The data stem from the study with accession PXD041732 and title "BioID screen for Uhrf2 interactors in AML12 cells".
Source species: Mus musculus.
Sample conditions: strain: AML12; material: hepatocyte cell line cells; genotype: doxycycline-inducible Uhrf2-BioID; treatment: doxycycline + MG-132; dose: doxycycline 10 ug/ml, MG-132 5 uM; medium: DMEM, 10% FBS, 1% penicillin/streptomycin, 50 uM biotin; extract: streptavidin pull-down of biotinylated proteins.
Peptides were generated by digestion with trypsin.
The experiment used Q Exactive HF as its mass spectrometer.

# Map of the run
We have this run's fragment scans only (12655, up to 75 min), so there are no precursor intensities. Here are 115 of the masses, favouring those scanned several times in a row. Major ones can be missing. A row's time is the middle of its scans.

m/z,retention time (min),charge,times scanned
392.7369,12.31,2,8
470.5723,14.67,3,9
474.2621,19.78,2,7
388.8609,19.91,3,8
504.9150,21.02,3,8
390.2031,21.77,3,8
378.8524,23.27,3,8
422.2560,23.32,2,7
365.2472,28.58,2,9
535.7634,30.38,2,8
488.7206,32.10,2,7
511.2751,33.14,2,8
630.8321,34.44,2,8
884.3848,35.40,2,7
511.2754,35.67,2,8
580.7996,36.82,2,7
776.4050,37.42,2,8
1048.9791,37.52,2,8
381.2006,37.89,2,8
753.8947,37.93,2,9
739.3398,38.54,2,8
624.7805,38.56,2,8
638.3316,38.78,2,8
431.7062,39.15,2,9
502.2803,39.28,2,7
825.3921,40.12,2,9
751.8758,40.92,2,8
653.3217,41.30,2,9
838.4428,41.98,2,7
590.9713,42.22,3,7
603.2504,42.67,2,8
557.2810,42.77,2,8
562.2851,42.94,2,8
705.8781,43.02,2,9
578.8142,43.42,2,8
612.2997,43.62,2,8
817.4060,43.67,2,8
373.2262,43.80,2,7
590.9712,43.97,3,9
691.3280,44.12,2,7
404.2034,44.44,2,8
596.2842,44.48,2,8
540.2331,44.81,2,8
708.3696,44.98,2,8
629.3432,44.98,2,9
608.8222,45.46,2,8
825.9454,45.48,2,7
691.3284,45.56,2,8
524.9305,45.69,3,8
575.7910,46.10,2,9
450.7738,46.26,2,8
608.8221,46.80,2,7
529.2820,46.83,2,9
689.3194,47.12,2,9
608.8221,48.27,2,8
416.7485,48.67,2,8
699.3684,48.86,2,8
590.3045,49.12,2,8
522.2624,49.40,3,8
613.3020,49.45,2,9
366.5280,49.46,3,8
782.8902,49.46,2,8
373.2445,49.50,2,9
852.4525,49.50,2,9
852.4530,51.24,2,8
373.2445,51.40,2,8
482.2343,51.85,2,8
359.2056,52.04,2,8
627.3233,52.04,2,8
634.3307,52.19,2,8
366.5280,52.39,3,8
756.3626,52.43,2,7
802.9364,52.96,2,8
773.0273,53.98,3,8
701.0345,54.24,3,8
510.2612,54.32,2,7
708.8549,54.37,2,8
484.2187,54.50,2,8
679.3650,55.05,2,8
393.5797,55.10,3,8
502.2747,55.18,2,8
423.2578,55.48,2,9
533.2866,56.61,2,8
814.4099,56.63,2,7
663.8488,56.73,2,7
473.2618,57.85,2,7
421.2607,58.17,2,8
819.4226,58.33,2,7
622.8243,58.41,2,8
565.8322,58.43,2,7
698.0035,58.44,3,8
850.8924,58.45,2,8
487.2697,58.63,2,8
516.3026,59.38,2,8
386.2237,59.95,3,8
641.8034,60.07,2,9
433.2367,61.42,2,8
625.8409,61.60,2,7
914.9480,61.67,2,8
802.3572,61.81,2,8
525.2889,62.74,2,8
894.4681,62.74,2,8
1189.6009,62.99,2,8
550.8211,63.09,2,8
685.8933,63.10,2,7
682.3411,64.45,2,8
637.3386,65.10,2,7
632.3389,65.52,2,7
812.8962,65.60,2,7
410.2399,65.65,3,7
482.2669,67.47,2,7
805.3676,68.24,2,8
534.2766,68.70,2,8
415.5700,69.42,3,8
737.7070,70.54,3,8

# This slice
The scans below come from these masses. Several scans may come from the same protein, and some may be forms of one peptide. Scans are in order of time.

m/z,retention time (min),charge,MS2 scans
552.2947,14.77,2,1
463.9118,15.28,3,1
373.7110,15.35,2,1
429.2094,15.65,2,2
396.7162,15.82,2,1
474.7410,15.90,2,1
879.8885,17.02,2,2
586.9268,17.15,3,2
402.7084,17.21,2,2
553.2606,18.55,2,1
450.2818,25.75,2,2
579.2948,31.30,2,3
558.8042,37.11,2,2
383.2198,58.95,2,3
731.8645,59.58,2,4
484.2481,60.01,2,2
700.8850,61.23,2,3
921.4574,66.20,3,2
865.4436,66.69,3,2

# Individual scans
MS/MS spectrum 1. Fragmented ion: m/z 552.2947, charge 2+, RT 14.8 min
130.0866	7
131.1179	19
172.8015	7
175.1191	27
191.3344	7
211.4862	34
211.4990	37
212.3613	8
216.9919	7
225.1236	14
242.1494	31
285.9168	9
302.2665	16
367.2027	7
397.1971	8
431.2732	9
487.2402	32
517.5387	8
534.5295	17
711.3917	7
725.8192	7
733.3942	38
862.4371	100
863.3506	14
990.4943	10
Hits: {"LQESSQQKR": 0.99}
Marked peaks:
175.1191 → y1
225.1236 → b2-NH3
242.1494 → b2
367.2027 → y6 2+
431.2732 → y3
487.2402 → y8-NH3 2+
733.3942 → y6
862.4371 → y7
990.4943 → y8

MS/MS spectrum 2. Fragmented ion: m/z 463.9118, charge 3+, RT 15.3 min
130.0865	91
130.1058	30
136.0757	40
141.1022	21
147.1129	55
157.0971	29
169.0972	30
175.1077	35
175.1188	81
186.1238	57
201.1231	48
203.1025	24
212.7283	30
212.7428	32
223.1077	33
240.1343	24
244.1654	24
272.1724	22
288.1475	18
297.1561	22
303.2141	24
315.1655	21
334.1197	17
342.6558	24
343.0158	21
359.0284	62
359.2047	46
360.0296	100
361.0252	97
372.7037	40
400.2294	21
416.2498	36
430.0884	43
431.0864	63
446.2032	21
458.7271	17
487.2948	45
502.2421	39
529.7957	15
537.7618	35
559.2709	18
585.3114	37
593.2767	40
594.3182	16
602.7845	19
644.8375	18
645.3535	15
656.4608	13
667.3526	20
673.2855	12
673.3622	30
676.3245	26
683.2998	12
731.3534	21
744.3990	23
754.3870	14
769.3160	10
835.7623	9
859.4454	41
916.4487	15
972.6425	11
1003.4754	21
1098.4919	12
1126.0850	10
Hits: {"TTEAKKEDAPATK": 0.99}
Marked peaks:
130.0865 → y1-NH3
147.1129 → y1
175.1077 → a2
203.1025 → b2
240.1343 → int APA
416.2498 → y4
487.2948 → y5
529.7957 → y10 2+
585.3114 → y11-H2O 2+
594.3182 → y11 2+
644.8375 → y12 2+
731.3534 → y7
859.4454 → y8

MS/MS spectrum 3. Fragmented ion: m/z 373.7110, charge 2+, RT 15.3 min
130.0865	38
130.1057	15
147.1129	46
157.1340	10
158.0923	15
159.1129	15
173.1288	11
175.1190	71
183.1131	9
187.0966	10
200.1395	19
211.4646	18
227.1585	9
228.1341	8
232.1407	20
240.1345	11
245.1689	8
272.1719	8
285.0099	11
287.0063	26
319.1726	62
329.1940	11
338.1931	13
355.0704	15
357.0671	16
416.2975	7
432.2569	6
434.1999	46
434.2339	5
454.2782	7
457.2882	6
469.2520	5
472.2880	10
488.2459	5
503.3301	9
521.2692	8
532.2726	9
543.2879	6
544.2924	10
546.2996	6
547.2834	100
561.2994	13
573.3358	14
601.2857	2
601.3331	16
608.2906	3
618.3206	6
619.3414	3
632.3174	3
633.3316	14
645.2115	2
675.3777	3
Hits: {"AKLDSGR": 0.99}
Marked peaks:
158.0923 → y1-NH3
175.1190 → y1
183.1131 → b2-NH3
200.1395 → b2
232.1407 → y2
319.1726 → y3
338.1931 → y6 2+
434.1999 → y4
547.2834 → y5
675.3777 → y6

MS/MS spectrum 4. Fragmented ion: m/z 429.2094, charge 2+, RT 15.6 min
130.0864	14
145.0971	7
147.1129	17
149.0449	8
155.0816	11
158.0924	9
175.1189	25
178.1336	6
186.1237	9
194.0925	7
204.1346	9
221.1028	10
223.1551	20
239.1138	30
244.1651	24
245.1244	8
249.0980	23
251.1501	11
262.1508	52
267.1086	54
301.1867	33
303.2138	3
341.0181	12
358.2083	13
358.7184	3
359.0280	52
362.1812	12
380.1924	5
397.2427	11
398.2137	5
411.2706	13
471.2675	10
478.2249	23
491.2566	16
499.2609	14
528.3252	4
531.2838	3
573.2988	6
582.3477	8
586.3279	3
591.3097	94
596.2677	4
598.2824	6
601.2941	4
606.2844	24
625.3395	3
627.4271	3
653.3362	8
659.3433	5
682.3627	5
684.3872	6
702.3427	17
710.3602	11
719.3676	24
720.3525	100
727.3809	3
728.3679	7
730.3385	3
Hits: {"HEISESR": 0.99}
Marked peaks:
158.0924 → y1-NH3
175.1189 → y1
239.1138 → a2
245.1244 → y2-NH3
249.0980 → b2-H2O
262.1508 → y2
267.1086 → b2
362.1812 → b3-H2O
380.1924 → b3
478.2249 → y4
573.2988 → y5-H2O
591.3097 → y5
596.2677 → b5
702.3427 → y6-H2O
720.3525 → y6

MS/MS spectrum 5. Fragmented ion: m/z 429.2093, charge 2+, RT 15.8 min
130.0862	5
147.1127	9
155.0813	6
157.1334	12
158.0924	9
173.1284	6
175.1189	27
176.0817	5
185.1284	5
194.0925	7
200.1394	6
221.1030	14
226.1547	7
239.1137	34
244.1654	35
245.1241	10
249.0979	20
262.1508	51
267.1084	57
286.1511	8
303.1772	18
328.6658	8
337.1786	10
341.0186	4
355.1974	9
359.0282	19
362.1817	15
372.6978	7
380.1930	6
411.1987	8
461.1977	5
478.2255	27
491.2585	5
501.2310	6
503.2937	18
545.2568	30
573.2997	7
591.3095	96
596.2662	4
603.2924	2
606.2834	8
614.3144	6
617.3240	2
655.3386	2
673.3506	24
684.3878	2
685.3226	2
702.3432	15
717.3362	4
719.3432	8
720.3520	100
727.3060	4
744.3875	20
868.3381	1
Same precursor as scan 4 and at about the same time. The peaks in common include that scan's b2, b3, b5, y1, y2, y4, y5 and y6.
Hits: {"HEISESR": 0.99}
Marked peaks:
158.0924 → y1-NH3
175.1189 → y1
239.1137 → a2
245.1241 → y2-NH3
249.0979 → b2-H2O
262.1508 → y2
267.1084 → b2
362.1817 → b3-H2O
380.1930 → b3
461.1977 → y4-NH3
478.2255 → y4
573.2997 → y5-H2O
591.3095 → y5
596.2662 → b5
702.3432 → y6-H2O
720.3520 → y6

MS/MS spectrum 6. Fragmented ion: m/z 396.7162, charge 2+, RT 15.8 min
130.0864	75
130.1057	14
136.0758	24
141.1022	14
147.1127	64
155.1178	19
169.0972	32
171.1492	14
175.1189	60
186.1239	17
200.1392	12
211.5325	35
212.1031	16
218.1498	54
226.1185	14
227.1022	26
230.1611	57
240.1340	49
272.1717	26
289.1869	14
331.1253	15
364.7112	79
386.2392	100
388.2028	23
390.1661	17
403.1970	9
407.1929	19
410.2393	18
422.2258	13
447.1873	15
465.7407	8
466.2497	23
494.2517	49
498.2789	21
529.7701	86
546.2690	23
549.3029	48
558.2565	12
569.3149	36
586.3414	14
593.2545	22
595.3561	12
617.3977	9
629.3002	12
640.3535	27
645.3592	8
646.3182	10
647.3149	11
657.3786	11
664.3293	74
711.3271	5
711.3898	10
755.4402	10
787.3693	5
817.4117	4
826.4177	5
Hits: {"KDYPAAK": 0.99}
Marked peaks:
130.0864 → y1-NH3
136.0758 → imm. Y
147.1127 → y1
200.1392 → y2-H2O
218.1498 → y2
226.1185 → b2-H2O
227.1022 → b2-NH3
240.1340 → int PAA
289.1869 → y3
386.2392 → y4
388.2028 → precursor-NH3 2+
390.1661 → b3-NH3
403.1970 → int YPAA
407.1929 → b3
447.1873 → int DYPA
549.3029 → y5
558.2565 → b5-NH3
646.3182 → b6
664.3293 → y6

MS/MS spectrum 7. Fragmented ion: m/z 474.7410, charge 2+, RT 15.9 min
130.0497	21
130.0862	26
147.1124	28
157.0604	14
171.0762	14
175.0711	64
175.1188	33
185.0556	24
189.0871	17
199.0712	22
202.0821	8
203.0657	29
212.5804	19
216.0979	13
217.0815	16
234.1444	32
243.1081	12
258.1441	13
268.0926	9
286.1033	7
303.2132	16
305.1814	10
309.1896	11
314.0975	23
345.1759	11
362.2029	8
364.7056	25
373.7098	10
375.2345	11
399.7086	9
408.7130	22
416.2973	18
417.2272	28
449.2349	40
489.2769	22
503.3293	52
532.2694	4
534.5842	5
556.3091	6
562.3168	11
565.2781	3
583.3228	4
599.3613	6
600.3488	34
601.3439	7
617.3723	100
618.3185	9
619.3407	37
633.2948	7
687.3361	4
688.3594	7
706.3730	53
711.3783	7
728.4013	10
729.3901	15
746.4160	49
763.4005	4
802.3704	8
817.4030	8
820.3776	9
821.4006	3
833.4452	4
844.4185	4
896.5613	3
Hits: {"DSENSLRK": 0.98}
Marked peaks:
130.0862 → y1-NH3
147.1124 → y1
175.0711 → a2
185.0556 → b2-H2O
189.0871 → int SE-CO
199.0712 → int SE-H2O
202.0821 → int NS
203.0657 → b2
217.0815 → int SE
303.2132 → y2
309.1896 → y5 2+
314.0975 → b3-H2O
364.7056 → y6-H2O 2+
373.7098 → y6 2+
408.7130 → y7-NH3 2+
416.2973 → y3
417.2272 → y7 2+
503.3293 → y4
599.3613 → y5-H2O
600.3488 → y5-NH3
617.3723 → y5
728.4013 → y6-H2O
729.3901 → y6-NH3
746.4160 → y6
802.3704 → b7
833.4452 → y7

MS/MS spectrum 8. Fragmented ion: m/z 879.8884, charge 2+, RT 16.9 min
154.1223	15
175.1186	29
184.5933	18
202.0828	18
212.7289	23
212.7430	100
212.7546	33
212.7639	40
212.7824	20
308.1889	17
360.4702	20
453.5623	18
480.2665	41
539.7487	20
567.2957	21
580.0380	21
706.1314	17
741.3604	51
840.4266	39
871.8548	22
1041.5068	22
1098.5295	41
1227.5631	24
Hits: {"NSSDQEGNSVSSSPAHR": 0.99}
Marked peaks:
175.1186 → y1
202.0828 → b2
480.2665 → y4
567.2957 → y5
741.3604 → y7
840.4266 → y8
1041.5068 → y10
1098.5295 → y11
1227.5631 → y12

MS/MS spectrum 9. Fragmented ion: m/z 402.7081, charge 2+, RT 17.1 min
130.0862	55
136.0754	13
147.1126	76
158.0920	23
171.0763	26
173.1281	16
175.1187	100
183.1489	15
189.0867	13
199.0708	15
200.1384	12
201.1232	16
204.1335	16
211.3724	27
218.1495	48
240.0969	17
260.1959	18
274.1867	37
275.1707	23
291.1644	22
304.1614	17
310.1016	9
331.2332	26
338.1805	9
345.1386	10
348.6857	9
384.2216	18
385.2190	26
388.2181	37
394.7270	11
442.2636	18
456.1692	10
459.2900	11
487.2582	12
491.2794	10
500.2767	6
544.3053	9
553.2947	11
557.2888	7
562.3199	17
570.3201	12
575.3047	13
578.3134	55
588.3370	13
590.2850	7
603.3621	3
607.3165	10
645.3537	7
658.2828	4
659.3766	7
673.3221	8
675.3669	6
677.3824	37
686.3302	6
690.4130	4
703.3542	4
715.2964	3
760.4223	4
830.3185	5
Hits: {"ESEQLAK": 0.99}
Marked peaks:
130.0862 → y1-NH3
147.1126 → y1
189.0867 → a2
199.0708 → b2-H2O
200.1384 → y2-H2O
201.1232 → y2-NH3
218.1495 → y2
331.2332 → y3
345.1386 → int SEQ
442.2636 → y4-NH3
456.1692 → b4-H2O
459.2900 → y4
570.3201 → y5-H2O
588.3370 → y5
675.3669 → y6

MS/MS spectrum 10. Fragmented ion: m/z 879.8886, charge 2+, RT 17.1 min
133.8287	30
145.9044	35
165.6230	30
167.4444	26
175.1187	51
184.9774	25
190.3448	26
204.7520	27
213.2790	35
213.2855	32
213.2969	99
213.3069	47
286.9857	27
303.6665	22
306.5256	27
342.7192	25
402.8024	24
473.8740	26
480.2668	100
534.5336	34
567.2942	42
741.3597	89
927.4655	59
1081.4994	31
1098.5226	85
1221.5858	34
The same precursor as scan 8 and at about the same time. The peaks in common include that scan's y1, y4, y5, y7 and y11.
Hits: {"NSSDQEGNSVSSSPAHR": 0.90}
Marked peaks:
175.1187 → y1
480.2668 → y4
567.2942 → y5
741.3597 → y7
927.4655 → y9
1081.4994 → y11-NH3
1098.5226 → y11

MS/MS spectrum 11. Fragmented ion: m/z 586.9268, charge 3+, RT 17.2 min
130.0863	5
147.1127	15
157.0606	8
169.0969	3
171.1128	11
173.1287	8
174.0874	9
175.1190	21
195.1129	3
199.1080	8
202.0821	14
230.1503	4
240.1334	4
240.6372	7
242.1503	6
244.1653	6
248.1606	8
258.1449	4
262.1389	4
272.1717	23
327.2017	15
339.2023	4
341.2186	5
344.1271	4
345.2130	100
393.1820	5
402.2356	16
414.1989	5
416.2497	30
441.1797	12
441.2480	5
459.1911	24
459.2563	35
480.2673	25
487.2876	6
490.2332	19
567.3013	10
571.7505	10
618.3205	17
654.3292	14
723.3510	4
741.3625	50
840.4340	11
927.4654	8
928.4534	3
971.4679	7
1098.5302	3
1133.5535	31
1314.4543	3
The same neutral mass as scan 8, in a different charge state and at about the same time. The peaks in common include that scan's b2, y1, y4, y5, y7, y8 and y11.
Hits: {"NSSDQEGNSVSSSPAHR": 0.99}
Marked peaks:
174.0874 → a2
175.1190 → y1
202.0821 → b2
240.6372 → y4 2+
480.2673 → y4
567.3013 → y5
654.3292 → y6
723.3510 → y7-H2O
741.3625 → y7
840.4340 → y8
927.4654 → y9
1098.5302 → y11

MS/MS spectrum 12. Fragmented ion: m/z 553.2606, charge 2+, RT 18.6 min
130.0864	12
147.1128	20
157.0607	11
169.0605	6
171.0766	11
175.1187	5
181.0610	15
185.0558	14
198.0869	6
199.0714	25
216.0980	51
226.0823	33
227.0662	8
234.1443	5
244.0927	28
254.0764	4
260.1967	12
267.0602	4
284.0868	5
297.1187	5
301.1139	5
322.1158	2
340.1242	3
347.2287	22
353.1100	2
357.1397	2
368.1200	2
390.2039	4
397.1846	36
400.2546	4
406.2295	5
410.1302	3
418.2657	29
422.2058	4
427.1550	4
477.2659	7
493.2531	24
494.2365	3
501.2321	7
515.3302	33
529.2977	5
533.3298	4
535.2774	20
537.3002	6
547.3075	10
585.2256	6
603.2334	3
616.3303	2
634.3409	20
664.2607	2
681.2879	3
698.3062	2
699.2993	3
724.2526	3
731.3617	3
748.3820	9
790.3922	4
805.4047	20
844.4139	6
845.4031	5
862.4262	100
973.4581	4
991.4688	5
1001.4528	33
Hits: {"NEGGNSEASLK": 0.99}
Marked peaks:
130.0864 → y1-NH3
147.1128 → y1
216.0980 → a2
226.0823 → b2-H2O
227.0662 → b2-NH3
244.0927 → b2
260.1967 → y2
284.0868 → b3-NH3
301.1139 → b3
340.1242 → b4-H2O
347.2287 → y3
400.2546 → y4-H2O
418.2657 → y4
529.2977 → y5-H2O
547.3075 → y5
616.3303 → y6-H2O
634.3409 → y6
731.3617 → y7-NH3
748.3820 → y7
805.4047 → y8
844.4139 → y9-H2O
845.4031 → y9-NH3
862.4262 → y9
973.4581 → y10-H2O
991.4688 → y10

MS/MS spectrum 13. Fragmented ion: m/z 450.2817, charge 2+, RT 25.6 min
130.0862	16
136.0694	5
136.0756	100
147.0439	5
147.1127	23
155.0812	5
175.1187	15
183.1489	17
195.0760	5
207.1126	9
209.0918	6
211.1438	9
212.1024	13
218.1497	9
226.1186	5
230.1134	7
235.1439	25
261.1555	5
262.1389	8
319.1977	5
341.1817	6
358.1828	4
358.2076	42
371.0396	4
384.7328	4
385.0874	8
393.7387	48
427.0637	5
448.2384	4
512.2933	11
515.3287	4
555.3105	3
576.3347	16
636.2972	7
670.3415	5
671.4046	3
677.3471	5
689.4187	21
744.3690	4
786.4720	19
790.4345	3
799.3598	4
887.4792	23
Hits: {"LPLKETAK": 0.99}
Marked peaks:
130.0862 → y1-NH3
147.1127 → y1
183.1489 → a2
211.1438 → b2
218.1497 → y2
319.1977 → y3
384.7328 → y7-H2O 2+
393.7387 → y7 2+
448.2384 → y4
576.3347 → y5
671.4046 → y6-H2O
689.4187 → y6
786.4720 → y7

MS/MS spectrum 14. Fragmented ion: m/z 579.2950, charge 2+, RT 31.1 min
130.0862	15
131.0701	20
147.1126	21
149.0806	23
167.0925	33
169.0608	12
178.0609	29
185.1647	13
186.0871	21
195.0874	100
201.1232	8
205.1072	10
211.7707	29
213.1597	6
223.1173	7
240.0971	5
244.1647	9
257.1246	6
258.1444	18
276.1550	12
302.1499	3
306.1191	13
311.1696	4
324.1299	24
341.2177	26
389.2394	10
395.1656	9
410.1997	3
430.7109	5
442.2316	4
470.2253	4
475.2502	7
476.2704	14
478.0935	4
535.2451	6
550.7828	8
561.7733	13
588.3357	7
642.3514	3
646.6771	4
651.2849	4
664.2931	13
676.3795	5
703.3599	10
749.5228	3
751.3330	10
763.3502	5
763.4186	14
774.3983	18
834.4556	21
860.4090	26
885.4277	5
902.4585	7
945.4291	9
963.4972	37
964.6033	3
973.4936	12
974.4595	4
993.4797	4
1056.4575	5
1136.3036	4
Hits: {"GHEASSLSLEK": 0.99}
Marked peaks:
130.0862 → y1-NH3
147.1126 → y1
167.0925 → a2
195.0874 → b2
201.1232 → int SL
258.1444 → y2-H2O
276.1550 → y2
306.1191 → b3-H2O
324.1299 → b3
389.2394 → y3
395.1656 → b4
476.2704 → y4
550.7828 → y10 2+
751.3330 → b8-H2O
763.4186 → y7
834.4556 → y8
963.4972 → y9
Likely interfering peptide: GQAQADLAQEK (2+, m/z 579.79): b2 186.0871, b3 257.1246, y4 475.2502, y5 588.3357, y6 703.3599, y7 774.3983, y8 902.4585, y9 973.4936

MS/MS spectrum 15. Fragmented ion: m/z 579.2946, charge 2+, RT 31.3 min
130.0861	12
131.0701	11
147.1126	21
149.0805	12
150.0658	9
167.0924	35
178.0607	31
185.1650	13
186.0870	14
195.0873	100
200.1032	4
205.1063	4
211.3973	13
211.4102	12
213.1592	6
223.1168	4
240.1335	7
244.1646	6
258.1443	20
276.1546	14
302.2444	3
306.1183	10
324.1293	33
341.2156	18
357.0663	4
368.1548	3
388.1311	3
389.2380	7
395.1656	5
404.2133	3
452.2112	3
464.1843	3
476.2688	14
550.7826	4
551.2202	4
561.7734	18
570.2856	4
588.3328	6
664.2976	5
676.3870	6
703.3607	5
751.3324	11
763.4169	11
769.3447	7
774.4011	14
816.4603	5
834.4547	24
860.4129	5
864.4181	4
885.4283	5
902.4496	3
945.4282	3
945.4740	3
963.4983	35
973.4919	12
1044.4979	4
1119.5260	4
The same precursor as scan 14 and at about the same time. Recurring here: that scan's y1, y2, y3, y4, y7, y8, y9 and y10 2+.
Hits: {"GHEASSLSLEK": 0.99}
Marked peaks:
130.0861 → y1-NH3
147.1126 → y1
167.0924 → a2
195.0873 → b2
258.1443 → y2-H2O
276.1546 → y2
306.1183 → b3-H2O
324.1293 → b3
389.2380 → y3
395.1656 → b4
464.1843 → b5-H2O
476.2688 → y4
550.7826 → y10 2+
551.2202 → b6-H2O
570.2856 → precursor-H2O 2+
664.2976 → b7-H2O
676.3870 → y6
751.3324 → b8-H2O
763.4169 → y7
769.3447 → b8
834.4547 → y8
864.4181 → b9-H2O
963.4983 → y9

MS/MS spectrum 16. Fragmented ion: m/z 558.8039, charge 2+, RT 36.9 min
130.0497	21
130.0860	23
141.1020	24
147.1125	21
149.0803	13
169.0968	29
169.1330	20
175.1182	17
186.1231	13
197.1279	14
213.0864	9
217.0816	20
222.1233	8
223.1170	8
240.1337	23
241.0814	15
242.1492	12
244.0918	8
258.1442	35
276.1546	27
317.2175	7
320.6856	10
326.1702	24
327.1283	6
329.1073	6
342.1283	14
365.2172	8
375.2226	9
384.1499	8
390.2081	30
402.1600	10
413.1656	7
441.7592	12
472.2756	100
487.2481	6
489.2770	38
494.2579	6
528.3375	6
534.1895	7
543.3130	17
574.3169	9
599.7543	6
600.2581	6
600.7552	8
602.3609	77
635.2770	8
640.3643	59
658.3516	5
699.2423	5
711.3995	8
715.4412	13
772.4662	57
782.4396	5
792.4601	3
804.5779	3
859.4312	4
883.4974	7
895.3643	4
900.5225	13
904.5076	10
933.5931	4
Hits: {"TDQGILVTNR": 0.99}
Marked peaks:
175.1182 → y1
217.0816 → b2
327.1283 → b3-H2O
384.1499 → b4-H2O
390.2081 → y3
402.1600 → b4
441.7592 → y8-H2O 2+
489.2770 → y4
602.3609 → y5
715.4412 → y6
772.4662 → y7
883.4974 → y8-NH3
900.5225 → y8

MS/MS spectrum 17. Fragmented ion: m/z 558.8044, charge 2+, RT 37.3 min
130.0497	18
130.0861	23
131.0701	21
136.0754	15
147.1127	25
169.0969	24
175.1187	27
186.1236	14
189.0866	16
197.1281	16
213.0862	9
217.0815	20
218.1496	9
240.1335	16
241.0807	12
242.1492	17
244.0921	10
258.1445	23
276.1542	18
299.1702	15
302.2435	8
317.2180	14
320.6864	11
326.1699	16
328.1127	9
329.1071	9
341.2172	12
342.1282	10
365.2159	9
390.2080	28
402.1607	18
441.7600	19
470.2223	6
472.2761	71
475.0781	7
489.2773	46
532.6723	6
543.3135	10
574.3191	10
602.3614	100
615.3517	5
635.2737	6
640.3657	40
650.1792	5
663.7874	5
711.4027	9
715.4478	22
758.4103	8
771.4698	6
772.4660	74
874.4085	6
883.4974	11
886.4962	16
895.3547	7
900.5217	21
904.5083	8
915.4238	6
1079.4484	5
The same precursor as scan 16 and at about the same time. Shared peaks include that scan's b4, y1, y3, y4, y5, y6, y7 and y8.
Hits: {"TDQGILVTNR": 0.99}
Marked peaks:
175.1187 → y1
189.0866 → a2
217.0815 → b2
299.1702 → int QGI
328.1127 → b3-NH3
390.2080 → y3
402.1607 → b4
441.7600 → y8-H2O 2+
489.2773 → y4
602.3614 → y5
715.4478 → y6
772.4660 → y7
883.4974 → y8-NH3
900.5217 → y8

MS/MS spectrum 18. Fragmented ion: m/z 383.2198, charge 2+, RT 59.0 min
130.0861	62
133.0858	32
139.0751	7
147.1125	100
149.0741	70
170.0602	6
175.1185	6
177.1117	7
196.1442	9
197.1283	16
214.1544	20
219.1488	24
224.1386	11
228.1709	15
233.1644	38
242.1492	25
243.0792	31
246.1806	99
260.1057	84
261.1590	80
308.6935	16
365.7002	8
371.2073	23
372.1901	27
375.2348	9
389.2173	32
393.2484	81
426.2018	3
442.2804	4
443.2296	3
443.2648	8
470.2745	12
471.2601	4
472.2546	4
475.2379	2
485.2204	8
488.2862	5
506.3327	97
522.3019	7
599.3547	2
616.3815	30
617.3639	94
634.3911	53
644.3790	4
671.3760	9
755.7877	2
Hits: not identified

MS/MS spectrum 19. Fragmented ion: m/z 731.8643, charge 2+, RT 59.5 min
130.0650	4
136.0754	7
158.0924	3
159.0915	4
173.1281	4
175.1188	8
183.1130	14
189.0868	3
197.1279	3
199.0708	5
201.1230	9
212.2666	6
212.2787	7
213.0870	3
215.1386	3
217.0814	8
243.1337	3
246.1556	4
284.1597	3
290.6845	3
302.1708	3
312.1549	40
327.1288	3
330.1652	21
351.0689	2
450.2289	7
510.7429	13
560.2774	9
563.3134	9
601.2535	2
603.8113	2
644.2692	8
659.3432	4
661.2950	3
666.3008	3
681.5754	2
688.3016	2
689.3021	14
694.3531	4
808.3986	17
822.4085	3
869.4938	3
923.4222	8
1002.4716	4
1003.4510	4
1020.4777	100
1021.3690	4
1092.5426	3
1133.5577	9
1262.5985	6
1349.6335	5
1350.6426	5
Hits: {"ISELPDNMLSTSR": 0.99}
Marked peaks:
158.0924 → y1-NH3
173.1281 → a2
175.1188 → y1
183.1130 → b2-H2O
189.0868 → int ST
199.0708 → int SE-H2O
201.1230 → b2
213.0870 → int PD
215.1386 → int EL-CO
217.0814 → int SE
243.1337 → int EL
302.1708 → a3
312.1549 → b3-H2O
327.1288 → int PDN
330.1652 → b3
450.2289 → y4
510.7429 → y9 2+
563.3134 → y5
694.3531 → y6
808.3986 → y7
923.4222 → y8
1002.4716 → y9-H2O
1003.4510 → y9-NH3
1020.4777 → y9
1133.5577 → y10
1262.5985 → y11
1349.6335 → y12
1350.6426 → y12 isotope

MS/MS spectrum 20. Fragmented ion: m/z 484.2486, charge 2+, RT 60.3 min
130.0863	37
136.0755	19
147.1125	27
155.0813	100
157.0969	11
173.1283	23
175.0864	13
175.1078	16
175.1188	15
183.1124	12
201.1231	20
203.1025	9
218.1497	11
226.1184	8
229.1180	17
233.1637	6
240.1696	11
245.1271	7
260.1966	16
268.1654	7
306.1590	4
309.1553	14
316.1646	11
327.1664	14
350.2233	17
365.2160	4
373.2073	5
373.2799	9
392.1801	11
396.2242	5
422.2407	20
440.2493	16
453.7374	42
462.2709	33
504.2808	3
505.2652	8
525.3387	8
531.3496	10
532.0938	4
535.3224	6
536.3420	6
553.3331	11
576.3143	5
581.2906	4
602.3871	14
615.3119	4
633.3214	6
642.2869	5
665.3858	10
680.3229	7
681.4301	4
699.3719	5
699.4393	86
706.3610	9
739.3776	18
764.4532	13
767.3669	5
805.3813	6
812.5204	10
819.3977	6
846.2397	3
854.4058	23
Hits: {"IDYNPFAK": 0.99}
Marked peaks:
130.0863 → y1-NH3
136.0755 → imm. Y
147.1125 → y1
201.1231 → a2
218.1497 → y2
229.1180 → b2
316.1646 → int PFA
365.2160 → y3
392.1801 → b3
462.2709 → y4
576.3143 → y5
739.3776 → y6
854.4058 → y7
Likely interfering peptide: GPLPAGTILK (2+, m/z 483.80): b2 155.0813, y2 260.1966, b3 268.1654, y3 373.2799, y5 531.3496, y6 602.3871, y7 699.4393, y8 812.5204

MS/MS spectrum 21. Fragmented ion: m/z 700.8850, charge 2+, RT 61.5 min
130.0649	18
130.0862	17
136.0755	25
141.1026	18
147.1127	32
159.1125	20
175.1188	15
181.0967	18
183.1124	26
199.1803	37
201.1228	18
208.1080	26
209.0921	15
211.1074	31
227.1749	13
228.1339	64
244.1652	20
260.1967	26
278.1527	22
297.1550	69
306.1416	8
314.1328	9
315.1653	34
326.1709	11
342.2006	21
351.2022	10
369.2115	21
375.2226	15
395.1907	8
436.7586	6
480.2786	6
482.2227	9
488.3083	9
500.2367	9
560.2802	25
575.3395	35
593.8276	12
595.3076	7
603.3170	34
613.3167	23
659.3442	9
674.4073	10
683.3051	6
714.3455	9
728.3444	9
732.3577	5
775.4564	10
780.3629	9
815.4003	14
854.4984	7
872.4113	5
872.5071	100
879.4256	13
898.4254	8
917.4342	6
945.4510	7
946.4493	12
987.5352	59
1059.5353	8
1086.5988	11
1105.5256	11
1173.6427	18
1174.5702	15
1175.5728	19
Hits: {"LNSVDPTVSIDLK": 0.99}
Marked peaks:
130.0862 → y1-NH3
147.1127 → y1
183.1124 → int TV-H2O
201.1228 → int TV
211.1074 → b2-NH3
228.1339 → b2
260.1967 → y2
297.1550 → b3-H2O
314.1328 → int DPT
315.1653 → b3
342.2006 → int IDL
375.2226 → y3
436.7586 → y8 2+
488.3083 → y4
575.3395 → y5
613.3167 → int PTVSID
674.4073 → y6
775.4564 → y7
854.4984 → y8-H2O
872.5071 → y8
987.5352 → y9
1086.5988 → y10
1173.6427 → y11

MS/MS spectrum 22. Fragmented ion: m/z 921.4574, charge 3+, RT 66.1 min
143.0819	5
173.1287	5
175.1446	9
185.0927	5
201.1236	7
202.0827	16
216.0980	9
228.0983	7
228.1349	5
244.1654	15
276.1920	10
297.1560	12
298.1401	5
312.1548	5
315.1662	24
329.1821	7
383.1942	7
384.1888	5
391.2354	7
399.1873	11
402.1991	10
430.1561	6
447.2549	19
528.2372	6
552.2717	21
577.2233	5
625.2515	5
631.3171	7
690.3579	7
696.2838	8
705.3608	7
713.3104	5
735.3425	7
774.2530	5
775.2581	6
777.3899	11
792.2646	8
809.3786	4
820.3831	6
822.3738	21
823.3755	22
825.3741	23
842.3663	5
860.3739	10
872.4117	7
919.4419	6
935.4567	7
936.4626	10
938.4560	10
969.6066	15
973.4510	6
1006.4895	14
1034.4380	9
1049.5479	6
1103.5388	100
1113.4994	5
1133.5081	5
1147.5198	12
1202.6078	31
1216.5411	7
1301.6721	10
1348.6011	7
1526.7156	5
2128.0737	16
Hits: {"NSLSSTSDNQVTNLVVPSVDENAFPK": 0.99}
Marked peaks:
173.1287 → int SL-CO
185.0927 → int PS
201.1236 → int SL
202.0827 → b2
216.0980 → int TN
228.1349 → int QV
244.1654 → y2
297.1560 → b3-H2O
298.1401 → b3-NH3
315.1662 → b3
329.1821 → int QVT
384.1888 → b4-H2O
391.2354 → y3
399.1873 → int PSVD
402.1991 → b4
430.1561 → int DENA
552.2717 → y10 2+
705.3608 → y6
820.3831 → y7
919.4419 → y8
1006.4895 → y9
1034.4380 → b10
1103.5388 → y10
1133.5081 → b11
1202.6078 → y11
1216.5411 → b12-H2O
1301.6721 → y12
1348.6011 → b13

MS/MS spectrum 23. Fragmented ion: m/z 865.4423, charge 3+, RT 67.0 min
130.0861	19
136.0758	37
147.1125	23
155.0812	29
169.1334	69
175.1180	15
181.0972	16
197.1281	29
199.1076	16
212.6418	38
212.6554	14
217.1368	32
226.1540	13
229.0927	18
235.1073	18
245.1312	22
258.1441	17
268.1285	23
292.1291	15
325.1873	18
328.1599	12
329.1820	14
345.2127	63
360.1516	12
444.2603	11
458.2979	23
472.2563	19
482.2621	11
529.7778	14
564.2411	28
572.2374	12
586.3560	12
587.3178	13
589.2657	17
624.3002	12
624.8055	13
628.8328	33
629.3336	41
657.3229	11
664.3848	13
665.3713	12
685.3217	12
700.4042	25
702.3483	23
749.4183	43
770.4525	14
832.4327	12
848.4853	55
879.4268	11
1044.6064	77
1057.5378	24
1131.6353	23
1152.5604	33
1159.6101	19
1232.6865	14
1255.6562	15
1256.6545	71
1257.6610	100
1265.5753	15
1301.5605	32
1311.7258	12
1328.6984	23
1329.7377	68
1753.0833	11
Hits: {"LMETNIGFSSNAPTSPVVYQLPTK": 0.99}
Marked peaks:
130.0861 → y1-NH3
136.0758 → imm. Y
147.1125 → y1
217.1368 → a2
245.1312 → b2
292.1291 → int GFS
329.1820 → int TNI
345.2127 → y3
360.1516 → int SSNA
458.2979 → y4
482.2621 → int PTSPV
572.2374 → b5-NH3
586.3560 → y5
587.3178 → int PVVYQ
589.2657 → b5
665.3713 → y12 2+
685.3217 → b6-NH3
700.4042 → int PVVYQL
702.3483 → b6
749.4183 → y6
848.4853 → y7
1044.6064 → y9
1131.6353 → y10
1232.6865 → y11
1265.5753 → b12
1311.7258 → y12-H2O
1329.7377 → y12

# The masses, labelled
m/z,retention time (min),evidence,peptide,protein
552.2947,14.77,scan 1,LQESSQQKR,Dnttip2
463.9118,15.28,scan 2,TTEAKKEDAPATK,Nup153
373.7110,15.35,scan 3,AKLDSGR,Myc
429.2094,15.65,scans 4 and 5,HEISESR,Mga
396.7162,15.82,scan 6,KDYPAAK,Myc
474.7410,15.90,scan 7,DSENSLRK,Mga
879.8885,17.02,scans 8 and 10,NSSDQEGNSVSSSPAHR,Mga
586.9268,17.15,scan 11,NSSDQEGNSVSSSPAHR,Mga
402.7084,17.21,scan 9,ESEQLAK,Nup153
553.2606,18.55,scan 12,NEGGNSEASLK,Mga
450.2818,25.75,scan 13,LPLKETAK,Nup153
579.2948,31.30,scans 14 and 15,GHEASSLSLEK,Mga
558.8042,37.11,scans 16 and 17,TDQGILVTNR,Mga
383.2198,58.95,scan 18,unknown,-
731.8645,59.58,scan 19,ISELPDNMLSTSR,Mga
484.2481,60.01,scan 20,IDYNPFAK,Mga
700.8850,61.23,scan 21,LNSVDPTVSIDLK,Mga
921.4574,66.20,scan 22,NSLSSTSDNQVTNLVVPSVDENAFPK,Mga
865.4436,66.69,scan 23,LMETNIGFSSNAPTSPVVYQLPTK,Mga

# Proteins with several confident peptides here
- Scans 2, 9 and 13: 3 peptides of Nuclear pore complex protein Nup153 (Nup153, E9Q3G8). These scans cover residues 682-689, 1056-1068 and 1150-1156 of its 1462 residues.
- Scans 3 and 6: 2 peptides of Myc proto-oncogene protein (Myc, P01108). These scans cover residues 332-338 and 340-346 of its 454 residues.
- Scans 4, 5, 7, 8, 10, 11, 12, 14, 15, 16, 17, 19, 20, 21, 22 and 23: 11 peptides of MAX gene-associated protein (Mga, A2AWL7). These scans cover residues 36-45, 249-256, 275-291, 313-323, 349-355, 481-493, 522-529, 731-743, 804-814, 834-857 and 938-963 of its 3003 residues.